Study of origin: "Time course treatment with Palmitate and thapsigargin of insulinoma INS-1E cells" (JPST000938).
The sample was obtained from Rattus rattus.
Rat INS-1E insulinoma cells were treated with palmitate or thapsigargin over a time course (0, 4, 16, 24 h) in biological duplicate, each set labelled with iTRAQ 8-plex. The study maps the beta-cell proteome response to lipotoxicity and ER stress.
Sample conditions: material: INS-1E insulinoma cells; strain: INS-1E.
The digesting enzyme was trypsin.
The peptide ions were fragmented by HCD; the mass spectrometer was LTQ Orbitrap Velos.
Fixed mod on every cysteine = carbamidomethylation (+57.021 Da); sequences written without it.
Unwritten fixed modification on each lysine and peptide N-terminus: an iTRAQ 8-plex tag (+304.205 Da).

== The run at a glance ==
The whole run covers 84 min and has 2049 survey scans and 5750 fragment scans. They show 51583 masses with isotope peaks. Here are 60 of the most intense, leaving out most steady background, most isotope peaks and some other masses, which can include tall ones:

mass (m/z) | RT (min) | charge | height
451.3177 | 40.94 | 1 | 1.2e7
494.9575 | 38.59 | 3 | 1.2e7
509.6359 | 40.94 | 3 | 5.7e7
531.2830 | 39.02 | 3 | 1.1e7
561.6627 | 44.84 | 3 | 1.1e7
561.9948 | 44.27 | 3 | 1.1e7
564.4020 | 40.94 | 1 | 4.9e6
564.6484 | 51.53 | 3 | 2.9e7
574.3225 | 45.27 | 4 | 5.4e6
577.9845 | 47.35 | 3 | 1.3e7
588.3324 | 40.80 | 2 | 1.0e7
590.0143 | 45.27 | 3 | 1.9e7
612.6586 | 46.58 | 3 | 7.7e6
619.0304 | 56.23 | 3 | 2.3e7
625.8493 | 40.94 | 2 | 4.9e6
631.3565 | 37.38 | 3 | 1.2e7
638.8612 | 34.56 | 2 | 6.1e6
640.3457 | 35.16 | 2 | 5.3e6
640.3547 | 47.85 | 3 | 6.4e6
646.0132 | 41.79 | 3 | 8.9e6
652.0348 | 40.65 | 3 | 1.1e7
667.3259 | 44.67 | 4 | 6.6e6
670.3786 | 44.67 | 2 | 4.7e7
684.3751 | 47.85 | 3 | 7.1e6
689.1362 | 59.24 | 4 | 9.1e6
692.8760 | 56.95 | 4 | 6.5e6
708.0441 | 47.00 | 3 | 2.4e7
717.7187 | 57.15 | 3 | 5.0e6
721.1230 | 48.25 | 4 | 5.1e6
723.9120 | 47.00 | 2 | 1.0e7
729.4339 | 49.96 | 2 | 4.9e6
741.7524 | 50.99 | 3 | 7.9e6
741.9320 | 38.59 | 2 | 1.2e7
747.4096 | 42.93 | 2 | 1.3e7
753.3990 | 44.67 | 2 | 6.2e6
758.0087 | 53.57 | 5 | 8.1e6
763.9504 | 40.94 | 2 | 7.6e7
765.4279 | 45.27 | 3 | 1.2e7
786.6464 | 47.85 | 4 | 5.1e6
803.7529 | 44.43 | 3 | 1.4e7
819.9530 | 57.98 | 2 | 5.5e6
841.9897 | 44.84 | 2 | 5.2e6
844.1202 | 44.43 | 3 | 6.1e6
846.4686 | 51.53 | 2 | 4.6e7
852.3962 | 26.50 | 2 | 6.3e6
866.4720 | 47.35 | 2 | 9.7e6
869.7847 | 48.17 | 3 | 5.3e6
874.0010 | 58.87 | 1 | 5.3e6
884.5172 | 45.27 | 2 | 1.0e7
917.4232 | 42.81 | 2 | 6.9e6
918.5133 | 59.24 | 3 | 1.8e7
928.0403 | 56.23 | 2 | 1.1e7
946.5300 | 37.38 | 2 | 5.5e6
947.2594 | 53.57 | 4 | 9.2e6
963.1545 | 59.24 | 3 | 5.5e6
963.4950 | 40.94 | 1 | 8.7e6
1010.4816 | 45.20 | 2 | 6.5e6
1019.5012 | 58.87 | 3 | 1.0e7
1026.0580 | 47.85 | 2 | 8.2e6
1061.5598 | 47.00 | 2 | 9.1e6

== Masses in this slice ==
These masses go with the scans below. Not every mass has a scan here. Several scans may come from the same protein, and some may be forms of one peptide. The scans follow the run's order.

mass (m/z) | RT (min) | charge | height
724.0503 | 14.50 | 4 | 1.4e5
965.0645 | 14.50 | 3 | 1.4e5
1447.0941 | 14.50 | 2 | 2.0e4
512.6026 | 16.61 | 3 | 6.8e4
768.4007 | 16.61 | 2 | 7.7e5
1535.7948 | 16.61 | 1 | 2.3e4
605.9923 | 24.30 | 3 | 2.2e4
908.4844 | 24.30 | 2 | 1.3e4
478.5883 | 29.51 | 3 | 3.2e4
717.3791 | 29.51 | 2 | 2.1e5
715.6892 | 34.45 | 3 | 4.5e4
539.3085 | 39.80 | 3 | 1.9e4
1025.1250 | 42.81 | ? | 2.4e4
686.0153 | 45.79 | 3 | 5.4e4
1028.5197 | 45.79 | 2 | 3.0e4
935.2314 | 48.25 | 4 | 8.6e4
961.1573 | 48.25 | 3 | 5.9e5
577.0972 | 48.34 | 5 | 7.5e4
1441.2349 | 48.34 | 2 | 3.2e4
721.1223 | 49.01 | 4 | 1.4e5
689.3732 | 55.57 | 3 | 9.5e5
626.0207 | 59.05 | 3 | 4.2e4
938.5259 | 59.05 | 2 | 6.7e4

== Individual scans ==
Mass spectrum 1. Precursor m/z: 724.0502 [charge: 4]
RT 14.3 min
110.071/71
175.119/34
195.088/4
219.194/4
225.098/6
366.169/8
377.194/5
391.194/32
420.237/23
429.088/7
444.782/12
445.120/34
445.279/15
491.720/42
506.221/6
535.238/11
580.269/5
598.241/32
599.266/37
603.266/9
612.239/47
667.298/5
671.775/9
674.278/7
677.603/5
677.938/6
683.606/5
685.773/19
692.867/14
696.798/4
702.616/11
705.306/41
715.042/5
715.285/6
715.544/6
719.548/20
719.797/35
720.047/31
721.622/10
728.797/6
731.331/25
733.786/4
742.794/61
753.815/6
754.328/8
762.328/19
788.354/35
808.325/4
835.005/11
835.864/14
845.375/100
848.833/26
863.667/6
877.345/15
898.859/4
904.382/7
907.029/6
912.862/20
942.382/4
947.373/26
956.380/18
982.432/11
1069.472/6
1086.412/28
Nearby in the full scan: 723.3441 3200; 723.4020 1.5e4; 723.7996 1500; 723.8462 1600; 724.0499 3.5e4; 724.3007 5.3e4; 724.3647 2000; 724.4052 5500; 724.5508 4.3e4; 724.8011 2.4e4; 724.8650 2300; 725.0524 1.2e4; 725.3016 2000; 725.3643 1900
Fragment ions:
y8: 845.375
imm(H): 110.071
b10++: 742.794
b8++: 612.239
y9++: 491.720
y14++: 705.306
y12++: 599.266
precursor-NH3++++: 719.797
y7: 788.354
y1: 175.119
y3: 391.194
precursor-NH3++++ iso1: 720.047
b7: 1086.412
b15-H2O++: 947.373
b12++: 848.833
y6: 731.331
b1: 420.237
precursor-H2O++++: 719.548
b14++: 912.862
b9++: 685.773
y15++: 762.328
b15++: 956.380
b13++: 877.345
y16++: 835.864
b17+++: 702.616
y9: 982.432
y10++: 535.238
b21+++: 835.005
b18+++: 721.622
y17+++: 603.266
y6++: 366.169
b4: 754.328
y17++: 904.382
y4: 506.221
int SH: 225.098
y15-NH3++: 753.815
y10: 1069.472
b23+++: 907.029
b2: 580.269
b16+++: 683.606
b3: 667.298
b10-H2O++: 733.786
y14-NH3++: 696.798
int HG: 195.088
Best match: DCSSCGDHFNPDGASHGGPQDTDR - 99%

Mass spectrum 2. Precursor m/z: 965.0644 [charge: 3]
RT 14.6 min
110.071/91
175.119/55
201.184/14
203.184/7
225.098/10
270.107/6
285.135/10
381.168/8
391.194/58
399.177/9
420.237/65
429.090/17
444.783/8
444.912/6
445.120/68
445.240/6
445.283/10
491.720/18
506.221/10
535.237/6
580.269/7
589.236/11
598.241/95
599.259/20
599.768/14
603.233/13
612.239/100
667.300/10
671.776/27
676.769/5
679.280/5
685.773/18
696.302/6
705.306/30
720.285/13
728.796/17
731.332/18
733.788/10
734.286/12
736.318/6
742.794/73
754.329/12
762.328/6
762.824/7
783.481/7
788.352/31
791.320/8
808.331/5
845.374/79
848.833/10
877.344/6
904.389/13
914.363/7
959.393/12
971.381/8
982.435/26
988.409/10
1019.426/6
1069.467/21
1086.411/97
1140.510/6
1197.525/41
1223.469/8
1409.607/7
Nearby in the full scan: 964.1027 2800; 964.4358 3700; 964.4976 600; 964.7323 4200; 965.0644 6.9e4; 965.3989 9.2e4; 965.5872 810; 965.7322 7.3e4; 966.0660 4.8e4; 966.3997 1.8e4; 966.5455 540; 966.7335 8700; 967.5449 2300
The same neutral mass as scan 1, in a different charge state and at about the same time. Shared peaks include scan 1's y9, y9++, y10, y10++, y12++, y14++, y15++ and y17++.
Fragment ions:
b8++: 612.239
b7: 1086.411
imm(H): 110.071
y8: 845.374
b10++: 742.794
b1: 420.237
y3: 391.194
y1: 175.119
y12: 1197.525
y7: 788.352
y14++: 705.306
y9: 982.435
y10: 1069.467
y12++: 599.259
y9++: 491.720
b9++: 685.773
y6: 731.332
y12++ iso1: 599.768
y17++: 904.389
b8-H2O++: 603.233
b10-NH3++: 734.286
precursor-NH3+++: 959.393
b4: 754.329
b10-H2O++: 733.788
b3: 667.300
int SH: 225.098
b12++: 848.833
int HF: 285.135
y4: 506.221
int HFN: 399.177
b8: 1223.469
b11++: 791.320
b6: 971.381
b2: 580.269
b5: 914.363
y15++ iso1: 762.824
y14: 1409.607
b13++: 877.344
y15++: 762.328
y14-H2O++: 696.302
y10++: 535.237
b4-H2O: 736.318
y11: 1140.510
int PDG: 270.107
b9-H2O++: 676.769
Best match: DCSSCGDHFNPDGASHGGPQDTDR - 99%

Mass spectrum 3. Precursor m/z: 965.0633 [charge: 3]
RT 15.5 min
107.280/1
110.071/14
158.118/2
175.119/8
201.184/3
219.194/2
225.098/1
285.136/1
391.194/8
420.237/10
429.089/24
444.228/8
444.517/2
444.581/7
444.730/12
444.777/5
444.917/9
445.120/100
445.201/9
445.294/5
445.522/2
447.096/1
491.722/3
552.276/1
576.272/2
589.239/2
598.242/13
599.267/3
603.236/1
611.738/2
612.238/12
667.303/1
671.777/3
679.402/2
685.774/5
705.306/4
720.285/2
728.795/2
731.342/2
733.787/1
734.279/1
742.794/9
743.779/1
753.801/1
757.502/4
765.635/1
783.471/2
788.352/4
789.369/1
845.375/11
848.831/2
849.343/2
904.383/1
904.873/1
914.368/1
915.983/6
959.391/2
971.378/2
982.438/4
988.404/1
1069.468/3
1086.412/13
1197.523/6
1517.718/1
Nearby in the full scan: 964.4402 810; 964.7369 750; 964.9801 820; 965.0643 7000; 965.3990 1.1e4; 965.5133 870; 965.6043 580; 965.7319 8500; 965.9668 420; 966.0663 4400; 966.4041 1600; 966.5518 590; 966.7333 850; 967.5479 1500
Same precursor as scan 2. Recurring here: that scan's y8, y9, y9++, y10, y12, y12++, y14++ and y17++.
Fragment ions:
imm(H): 110.071
b7: 1086.412
b8++: 612.238
y8: 845.375
b1: 420.237
b10++: 742.794
y1: 175.119
y3: 391.194
y12: 1197.523
b9++: 685.774
y7: 788.352
y14++: 705.306
y9: 982.438
y12++: 599.267
y10: 1069.468
y9++: 491.722
b12++: 848.831
b12++ iso1: 849.343
b6: 971.378
precursor-NH3+++: 959.391
y17++ iso1: 904.873
b10-NH3++: 734.279
b3: 667.303
b10-H2O++: 733.787
y17++: 904.383
b8-H2O++: 603.236
a2: 552.276
b5: 914.368
Best match: DCSSCGDHFNPDGASHGGPQDTDR - 99%

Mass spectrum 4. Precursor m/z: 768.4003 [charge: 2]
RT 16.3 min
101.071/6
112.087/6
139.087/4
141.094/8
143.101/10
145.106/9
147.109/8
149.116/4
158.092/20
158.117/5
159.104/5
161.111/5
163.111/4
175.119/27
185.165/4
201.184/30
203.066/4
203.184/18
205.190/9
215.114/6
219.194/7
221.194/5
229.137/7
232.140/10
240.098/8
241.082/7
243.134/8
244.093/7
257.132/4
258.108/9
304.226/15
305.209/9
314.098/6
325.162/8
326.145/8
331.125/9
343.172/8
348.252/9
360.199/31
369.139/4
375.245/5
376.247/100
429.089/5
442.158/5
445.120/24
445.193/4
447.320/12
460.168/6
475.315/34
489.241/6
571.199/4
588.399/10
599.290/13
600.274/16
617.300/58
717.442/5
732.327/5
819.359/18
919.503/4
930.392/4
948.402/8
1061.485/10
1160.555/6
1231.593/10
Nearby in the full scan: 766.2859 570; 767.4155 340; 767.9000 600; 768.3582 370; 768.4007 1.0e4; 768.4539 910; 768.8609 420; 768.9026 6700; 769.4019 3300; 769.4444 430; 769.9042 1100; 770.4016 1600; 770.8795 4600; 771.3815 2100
Fragment ions:
b1: 376.247
y5: 617.300
b2: 475.315
y3: 360.199
y1: 175.119
y1-NH3: 158.092
y7: 819.359
y5-NH3: 600.274
y5-H2O: 599.290
a2: 447.320
y9: 1061.485
b3: 588.399
y2: 232.140
a1: 348.252
whole tag: 305.209
int QE: 258.108
int SDQ: 331.125
y3-NH3: 343.172
int QE-H2O: 240.098
y8: 948.402
int IE: 243.134
int DQ: 244.093
y10: 1160.555
int ESDQ: 460.168
y2-NH3: 215.114
y4: 489.241
imm(R-NH3): 112.087
imm(Q): 101.071
b4: 717.442
y6: 732.327
int IESD: 445.193
y8-H2O: 930.392
int SD: 203.066
b6: 919.503
Best match: AVIESDQEQGR - 99%

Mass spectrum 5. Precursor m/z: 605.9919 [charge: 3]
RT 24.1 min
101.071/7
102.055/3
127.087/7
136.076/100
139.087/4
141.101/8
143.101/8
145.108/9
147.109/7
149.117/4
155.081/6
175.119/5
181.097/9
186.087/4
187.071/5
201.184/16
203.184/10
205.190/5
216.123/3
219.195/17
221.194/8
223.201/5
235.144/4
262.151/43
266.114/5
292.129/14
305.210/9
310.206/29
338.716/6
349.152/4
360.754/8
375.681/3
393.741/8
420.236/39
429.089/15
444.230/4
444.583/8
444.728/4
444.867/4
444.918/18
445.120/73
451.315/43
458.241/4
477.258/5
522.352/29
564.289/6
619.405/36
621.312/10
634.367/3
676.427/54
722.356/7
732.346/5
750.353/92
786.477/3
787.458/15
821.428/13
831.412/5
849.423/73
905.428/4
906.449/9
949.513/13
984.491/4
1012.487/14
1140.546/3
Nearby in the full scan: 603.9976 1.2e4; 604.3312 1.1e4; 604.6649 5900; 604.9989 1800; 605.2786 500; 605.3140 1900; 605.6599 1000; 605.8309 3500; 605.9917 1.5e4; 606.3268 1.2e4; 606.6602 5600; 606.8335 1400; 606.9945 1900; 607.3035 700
Fragment ions:
imm(Y): 136.076
b5: 750.353
b6: 849.423
y4: 676.427
y1: 451.315
b1: 420.236
y3: 619.405
y2: 522.352
y3++: 310.206
y5-NH3: 787.458
int YQ: 292.129
b7: 1012.487
a6: 821.428
b4: 621.312
whole tag: 305.210
int GP-CO: 127.087
imm(Q): 101.071
a5: 722.356
b3: 564.289
int GP: 155.081
y4++: 338.716
b6-H2O: 831.412
b2: 477.258
b5-H2O: 732.346
int GE: 187.071
int QG: 186.087
a7: 984.491
int YQG: 349.152
imm(E): 102.055
b8: 1140.546
Best match: N(deam)GSGEVYQGPAK - 99%

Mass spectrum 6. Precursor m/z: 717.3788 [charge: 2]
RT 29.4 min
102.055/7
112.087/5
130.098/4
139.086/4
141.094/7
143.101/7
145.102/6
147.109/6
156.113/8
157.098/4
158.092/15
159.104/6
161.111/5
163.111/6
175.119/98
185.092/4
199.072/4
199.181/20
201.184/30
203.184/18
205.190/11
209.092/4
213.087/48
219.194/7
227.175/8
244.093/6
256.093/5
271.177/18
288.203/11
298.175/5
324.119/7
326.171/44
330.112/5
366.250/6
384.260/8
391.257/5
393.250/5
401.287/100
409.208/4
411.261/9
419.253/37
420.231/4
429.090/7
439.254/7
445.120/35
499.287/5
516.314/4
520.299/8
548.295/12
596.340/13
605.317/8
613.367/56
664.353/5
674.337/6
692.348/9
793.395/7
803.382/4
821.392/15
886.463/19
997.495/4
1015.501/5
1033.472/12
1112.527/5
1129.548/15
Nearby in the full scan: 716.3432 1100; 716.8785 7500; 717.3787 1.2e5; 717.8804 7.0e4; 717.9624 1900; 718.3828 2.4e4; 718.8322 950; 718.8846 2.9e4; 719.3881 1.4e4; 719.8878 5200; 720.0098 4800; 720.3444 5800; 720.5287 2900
Fragment ions:
y3: 401.287
y1: 175.119
y5: 613.367
int PD: 213.087
int PDL: 326.171
b1: 419.253
int LI-CO: 199.181
y8: 886.463
y2-NH3: 271.177
y1-NH3: 158.092
b5: 821.392
y5-NH3: 596.340
b7: 1033.472
b2: 548.295
y2: 288.203
b4: 692.348
b3: 605.317
y3-NH3: 384.260
int LI: 227.175
a2: 520.299
a5: 793.395
imm(E): 102.055
int PDLI: 439.254
b4-H2O: 674.337
a4: 664.353
y4-NH3: 499.287
imm(R-NH3): 112.087
a1: 391.257
y9: 1015.501
int PD-CO: 185.092
b5-H2O: 803.382
y4: 516.314
y9-H2O: 997.495
Best match: NEGSEPDLIR - 99%

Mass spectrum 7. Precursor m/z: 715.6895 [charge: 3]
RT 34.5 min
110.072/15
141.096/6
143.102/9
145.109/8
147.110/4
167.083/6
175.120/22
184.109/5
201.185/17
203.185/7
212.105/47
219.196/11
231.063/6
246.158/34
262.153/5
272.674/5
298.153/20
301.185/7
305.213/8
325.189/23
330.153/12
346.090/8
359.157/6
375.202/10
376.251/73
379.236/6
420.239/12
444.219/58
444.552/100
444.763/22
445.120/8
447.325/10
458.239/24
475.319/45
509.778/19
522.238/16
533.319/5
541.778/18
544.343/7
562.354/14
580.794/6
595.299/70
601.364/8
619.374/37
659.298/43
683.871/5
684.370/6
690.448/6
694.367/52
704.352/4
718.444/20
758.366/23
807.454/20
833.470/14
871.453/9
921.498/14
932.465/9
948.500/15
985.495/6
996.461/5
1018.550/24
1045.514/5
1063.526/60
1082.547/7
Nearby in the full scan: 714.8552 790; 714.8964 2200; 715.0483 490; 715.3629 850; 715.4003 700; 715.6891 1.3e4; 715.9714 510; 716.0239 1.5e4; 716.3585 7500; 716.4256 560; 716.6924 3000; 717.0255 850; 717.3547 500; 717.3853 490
Fragment ions:
b1: 376.251
y5-CH4SO: 595.299
b8: 1063.526
y6-CH4SO: 694.367
int PN: 212.105
b2: 475.319
y5: 659.298
b4: 619.374
y2: 246.158
y4-CH4SO: 458.239
y9-CH4SO: 1018.550
int PNL: 325.189
y6: 758.366
y1: 175.120
b5: 718.444
y7-CH4SO: 807.454
y5-CH4SO++: 298.153
y9-CH4SO++: 509.778
y9++: 541.778
y4: 522.238
b7: 948.500
imm(H): 110.072
b3: 562.354
b6: 833.470
y8-CH4SO: 921.498
y5++: 330.153
y3: 375.202
a2: 447.325
y7: 871.453
whole tag: 305.213
b4-H2O: 601.364
int DDD: 346.090
y9: 1082.547
b3-H2O: 544.343
int DD: 231.063
a5: 690.448
y8: 985.495
int SGVD: 359.157
int PN-CO: 184.109
b8-H2O: 1045.514
Best match: AVSGVDDDPNLVHM(ox)EAR - 99%

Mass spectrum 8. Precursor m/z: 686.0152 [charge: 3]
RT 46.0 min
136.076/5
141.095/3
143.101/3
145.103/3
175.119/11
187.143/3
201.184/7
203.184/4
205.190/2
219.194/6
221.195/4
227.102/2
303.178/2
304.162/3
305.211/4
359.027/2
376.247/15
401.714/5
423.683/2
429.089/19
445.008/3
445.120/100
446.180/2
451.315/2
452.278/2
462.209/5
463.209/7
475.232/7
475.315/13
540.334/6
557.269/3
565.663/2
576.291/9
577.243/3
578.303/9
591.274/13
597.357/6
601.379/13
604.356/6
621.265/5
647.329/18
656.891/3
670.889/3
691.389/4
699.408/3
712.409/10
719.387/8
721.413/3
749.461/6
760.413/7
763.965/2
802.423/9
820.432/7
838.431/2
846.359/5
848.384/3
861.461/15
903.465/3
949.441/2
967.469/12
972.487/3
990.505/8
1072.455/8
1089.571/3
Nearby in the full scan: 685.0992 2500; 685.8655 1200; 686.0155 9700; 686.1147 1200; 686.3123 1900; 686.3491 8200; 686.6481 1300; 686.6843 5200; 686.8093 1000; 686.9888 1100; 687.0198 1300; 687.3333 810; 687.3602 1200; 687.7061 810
Fragment ions:
y5: 647.329
b1: 376.247
y7: 861.461
b2: 475.315
b6: 967.469
y1: 175.119
y4: 576.291
b5-H2O: 802.423
y8: 990.505
b4: 719.387
y3: 463.209
b5: 820.432
y6: 760.413
b3: 604.356
a4: 691.389
whole tag: 305.211
y9: 1089.571
y8-H2O: 972.487
b6-CH4SO: 903.465
y3-NH3: 446.180
y2: 303.178
Best match: AVEDTM(ox)VETIALCQR - 99%

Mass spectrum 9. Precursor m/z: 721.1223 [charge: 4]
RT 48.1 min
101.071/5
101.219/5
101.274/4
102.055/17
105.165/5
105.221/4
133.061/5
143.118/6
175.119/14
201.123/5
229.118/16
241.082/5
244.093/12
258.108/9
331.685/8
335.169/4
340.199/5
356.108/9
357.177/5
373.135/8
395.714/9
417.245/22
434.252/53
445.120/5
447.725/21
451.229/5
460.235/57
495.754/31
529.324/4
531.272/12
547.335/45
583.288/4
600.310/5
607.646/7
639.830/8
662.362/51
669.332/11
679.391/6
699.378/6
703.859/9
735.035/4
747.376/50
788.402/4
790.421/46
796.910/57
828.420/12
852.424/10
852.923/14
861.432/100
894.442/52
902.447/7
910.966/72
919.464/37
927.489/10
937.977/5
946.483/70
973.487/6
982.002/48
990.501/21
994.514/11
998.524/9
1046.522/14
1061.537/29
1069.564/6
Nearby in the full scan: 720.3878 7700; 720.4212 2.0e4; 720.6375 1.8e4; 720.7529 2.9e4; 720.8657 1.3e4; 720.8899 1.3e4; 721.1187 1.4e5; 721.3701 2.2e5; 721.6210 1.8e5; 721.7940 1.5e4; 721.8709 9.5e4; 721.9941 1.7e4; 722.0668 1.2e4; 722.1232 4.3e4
Fragment ions:
y14++: 861.432
y15++: 910.966
y16++: 946.483
y13++: 796.910
b1: 434.252
y7: 894.442
b3: 662.362
y12++: 747.376
y17++: 982.002
b4: 790.421
b2: 547.335
b5: 919.464
b7: 1061.537
y3: 417.245
b6: 990.501
y7++: 447.725
imm(E): 102.055
int ID: 229.118
y14-NH3++: 852.923
y18++: 1046.522
y1: 175.119
int DQ: 244.093
b15++: 994.514
y5: 669.332
y14-H2O++: 852.424
int QE: 258.108
y11++: 703.859
y10++: 639.830
int DQE: 373.135
b5-NH3: 902.447
y15+++: 607.646
y16-NH3++: 937.977
int ID-CO: 201.123
int IDQ: 357.177
imm(Q): 101.071
y9++: 583.288
y5++: 335.169
b2-H2O: 529.324
y13-NH3++: 788.402
Best match: EIDQEAAVEVSQLRDPQHDLER - 99%

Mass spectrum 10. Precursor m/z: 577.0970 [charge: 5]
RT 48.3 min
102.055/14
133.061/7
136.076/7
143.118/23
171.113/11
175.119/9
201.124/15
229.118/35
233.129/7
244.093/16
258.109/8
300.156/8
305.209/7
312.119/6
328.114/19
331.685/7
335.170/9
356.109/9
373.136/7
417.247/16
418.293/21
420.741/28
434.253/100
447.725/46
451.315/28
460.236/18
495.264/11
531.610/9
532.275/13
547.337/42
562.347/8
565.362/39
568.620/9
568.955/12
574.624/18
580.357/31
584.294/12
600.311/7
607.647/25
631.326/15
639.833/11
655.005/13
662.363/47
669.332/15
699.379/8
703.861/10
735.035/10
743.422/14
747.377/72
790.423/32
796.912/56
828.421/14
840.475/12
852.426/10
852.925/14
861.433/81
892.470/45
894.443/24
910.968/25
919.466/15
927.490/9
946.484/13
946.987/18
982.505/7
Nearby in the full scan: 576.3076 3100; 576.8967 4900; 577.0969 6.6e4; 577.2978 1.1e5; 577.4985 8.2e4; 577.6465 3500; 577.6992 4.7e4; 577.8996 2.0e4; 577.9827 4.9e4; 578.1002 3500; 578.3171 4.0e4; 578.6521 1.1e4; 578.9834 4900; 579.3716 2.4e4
Same neutral mass as scan 9, at another charge and at about the same time. The peaks in common include that scan's y10++, y11++, y12++, y13++, y14++, y15++, y15+++ and y16++.
Fragment ions:
b1: 434.253
y14++: 861.433
y12++: 747.377
y13++: 796.912
b3: 662.363
y7++: 447.725
b2: 547.337
int ID: 229.118
b4: 790.423
y15+++: 607.647
y15++: 910.968
y7: 894.443
int AV-CO: 143.118
y16++ iso1: 946.987
y14+++: 574.624
y3: 417.247
int DQ: 244.093
int ID-CO: 201.124
y5: 669.332
y16+++: 631.326
b5: 919.466
y14-NH3++: 852.925
imm(E): 102.055
y16++: 946.484
y4: 532.275
y17+++: 655.005
int AV: 171.113
y10++: 639.833
y11++: 703.861
y14-H2O++: 852.426
y1: 175.119
y13+++: 531.610
y5++: 335.170
int QE: 258.109
int AVE: 300.156
whole tag: 305.209
int DQE: 373.136
Best match: EIDQEAAVEVSQLRDPQHDLER - 99%

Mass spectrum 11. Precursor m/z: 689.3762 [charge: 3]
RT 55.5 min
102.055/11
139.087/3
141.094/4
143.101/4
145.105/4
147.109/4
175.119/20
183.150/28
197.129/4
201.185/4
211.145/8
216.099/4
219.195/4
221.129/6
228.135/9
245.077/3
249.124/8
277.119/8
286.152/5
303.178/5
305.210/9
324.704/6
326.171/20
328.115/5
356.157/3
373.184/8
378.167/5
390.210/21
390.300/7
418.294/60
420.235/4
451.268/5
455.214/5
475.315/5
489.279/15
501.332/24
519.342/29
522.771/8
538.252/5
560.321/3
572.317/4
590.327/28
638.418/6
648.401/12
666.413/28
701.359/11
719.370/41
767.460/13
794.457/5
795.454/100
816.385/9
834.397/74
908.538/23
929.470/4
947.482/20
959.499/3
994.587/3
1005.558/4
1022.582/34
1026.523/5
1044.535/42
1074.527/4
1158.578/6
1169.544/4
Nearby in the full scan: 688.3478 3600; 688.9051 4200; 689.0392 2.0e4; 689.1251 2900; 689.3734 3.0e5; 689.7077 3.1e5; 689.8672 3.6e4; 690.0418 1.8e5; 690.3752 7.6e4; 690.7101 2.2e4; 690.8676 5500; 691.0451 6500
Fragment ions:
b4: 795.454
y7: 834.397
b1: 418.294
y9: 1044.535
y6: 719.370
b6: 1022.582
b2: 519.342
b3: 666.413
int PL-CO: 183.150
y5: 590.327
b2-H2O: 501.332
b5: 908.538
y3: 390.210
int PLD: 326.171
y1: 175.119
y8: 947.482
y4: 489.279
a4: 767.460
b3-H2O: 648.401
y6-H2O: 701.359
imm(E): 102.055
int IN: 228.135
y7-H2O: 816.385
whole tag: 305.210
int PL: 211.145
int FE: 277.119
y3-NH3: 373.184
int TF: 249.124
y9++: 522.771
a1: 390.300
y10: 1158.578
a3: 638.418
int TF-CO: 221.129
int TFE: 378.167
y9-H2O: 1026.523
y2: 303.178
int PLDE: 455.214
y2-NH3: 286.152
y8-H2O: 929.470
int SQ: 216.099
b6-NH3: 1005.558
y5-H2O: 572.317
a6: 994.587
int DE: 245.077
Best match: ITFEINPLDETVSQR - 99%

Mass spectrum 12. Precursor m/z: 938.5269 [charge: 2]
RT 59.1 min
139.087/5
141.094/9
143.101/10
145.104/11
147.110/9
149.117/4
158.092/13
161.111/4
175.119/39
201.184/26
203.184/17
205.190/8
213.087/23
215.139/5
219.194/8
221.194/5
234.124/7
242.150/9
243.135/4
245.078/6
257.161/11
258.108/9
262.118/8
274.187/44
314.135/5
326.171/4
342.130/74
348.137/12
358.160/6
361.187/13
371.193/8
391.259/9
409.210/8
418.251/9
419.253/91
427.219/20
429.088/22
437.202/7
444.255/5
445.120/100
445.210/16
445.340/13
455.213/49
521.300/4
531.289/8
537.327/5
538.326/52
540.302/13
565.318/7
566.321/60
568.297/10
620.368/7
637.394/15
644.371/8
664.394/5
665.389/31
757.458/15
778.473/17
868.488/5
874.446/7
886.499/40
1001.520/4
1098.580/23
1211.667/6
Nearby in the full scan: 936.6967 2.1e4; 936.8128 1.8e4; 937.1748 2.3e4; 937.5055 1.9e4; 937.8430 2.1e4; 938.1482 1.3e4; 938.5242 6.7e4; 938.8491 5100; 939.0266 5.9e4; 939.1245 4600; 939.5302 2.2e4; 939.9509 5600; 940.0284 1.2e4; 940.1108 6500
Fragment ions:
b1: 419.253
int PDE: 342.130
b2: 566.321
a2: 538.326
int LPDE: 455.213
y2: 274.187
y7: 886.499
y1: 175.119
b3: 665.389
int PD: 213.087
y9: 1098.580
b4: 778.473
a3: 637.394
y6: 757.458
y1-NH3: 158.092
y2-NH3: 257.161
int PDEII: 568.297
a1: 391.259
int IQ: 242.150
int QE: 258.108
y4: 531.289
int IQE: 371.193
y5: 644.371
int DE: 245.078
int DEI: 358.160
y10: 1211.667
int EI-CO: 215.139
y7-H2O: 868.488
int LPD: 326.171
y8: 1001.520
int EI: 243.135
Best match: NFVLPDEIIQEVR - 99%

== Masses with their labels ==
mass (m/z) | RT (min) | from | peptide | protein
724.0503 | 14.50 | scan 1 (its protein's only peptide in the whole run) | DCSSCGDHFNPDGASHGGPQDTDR | Ccs (rests on one peptide)
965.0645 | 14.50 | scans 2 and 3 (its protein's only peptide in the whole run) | DCSSCGDHFNPDGASHGGPQDTDR | Ccs (rests on one peptide)
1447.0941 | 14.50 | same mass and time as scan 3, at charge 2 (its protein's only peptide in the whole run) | DCSSCGDHFNPDGASHGGPQDTDR | Ccs (rests on one peptide)
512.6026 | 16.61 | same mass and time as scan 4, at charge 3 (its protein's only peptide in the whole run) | AVIESDQEQGR | Scrn1 (rests on one peptide)
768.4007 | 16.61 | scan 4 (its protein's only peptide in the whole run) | AVIESDQEQGR | Scrn1 (rests on one peptide)
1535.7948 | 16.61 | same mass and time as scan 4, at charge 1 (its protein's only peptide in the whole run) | AVIESDQEQGR | Scrn1 (rests on one peptide)
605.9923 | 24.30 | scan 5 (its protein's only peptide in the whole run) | N(deam)GSGEVYQGPAK | Hsd17b4 (rests on one peptide)
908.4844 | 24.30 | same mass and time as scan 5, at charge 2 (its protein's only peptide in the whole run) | N(deam)GSGEVYQGPAK | Hsd17b4 (rests on one peptide)
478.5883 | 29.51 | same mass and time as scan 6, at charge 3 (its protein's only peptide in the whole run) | NEGSEPDLIR | Stx8 (rests on one peptide)
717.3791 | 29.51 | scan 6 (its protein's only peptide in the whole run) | NEGSEPDLIR | Stx8 (rests on one peptide)
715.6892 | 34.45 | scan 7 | AVSGVDDDPNLVHM(ox)EAR | Sorcs2
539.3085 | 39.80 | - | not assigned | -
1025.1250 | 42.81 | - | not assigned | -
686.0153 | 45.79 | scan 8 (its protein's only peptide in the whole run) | AVEDTM(ox)VETIALCQR | Vps8 (rests on one peptide)
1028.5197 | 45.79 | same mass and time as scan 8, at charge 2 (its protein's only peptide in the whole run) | AVEDTM(ox)VETIALCQR | Vps8 (rests on one peptide)
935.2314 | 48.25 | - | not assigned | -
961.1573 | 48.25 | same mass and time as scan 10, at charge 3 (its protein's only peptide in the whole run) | EIDQEAAVEVSQLRDPQHDLER | Uqcrfs1 (rests on one peptide)
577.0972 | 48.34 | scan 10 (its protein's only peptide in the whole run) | EIDQEAAVEVSQLRDPQHDLER | Uqcrfs1 (rests on one peptide)
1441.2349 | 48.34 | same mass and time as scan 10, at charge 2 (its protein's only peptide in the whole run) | EIDQEAAVEVSQLRDPQHDLER | Uqcrfs1 (rests on one peptide)
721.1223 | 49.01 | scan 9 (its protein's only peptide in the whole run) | EIDQEAAVEVSQLRDPQHDLER | Uqcrfs1 (rests on one peptide)
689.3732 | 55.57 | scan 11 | ITFEINPLDETVSQR | Vps13a
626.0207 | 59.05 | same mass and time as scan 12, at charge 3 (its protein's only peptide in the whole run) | NFVLPDEIIQEVR | Mrgbp (rests on one peptide)
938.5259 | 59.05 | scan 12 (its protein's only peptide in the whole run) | NFVLPDEIIQEVR | Mrgbp (rests on one peptide)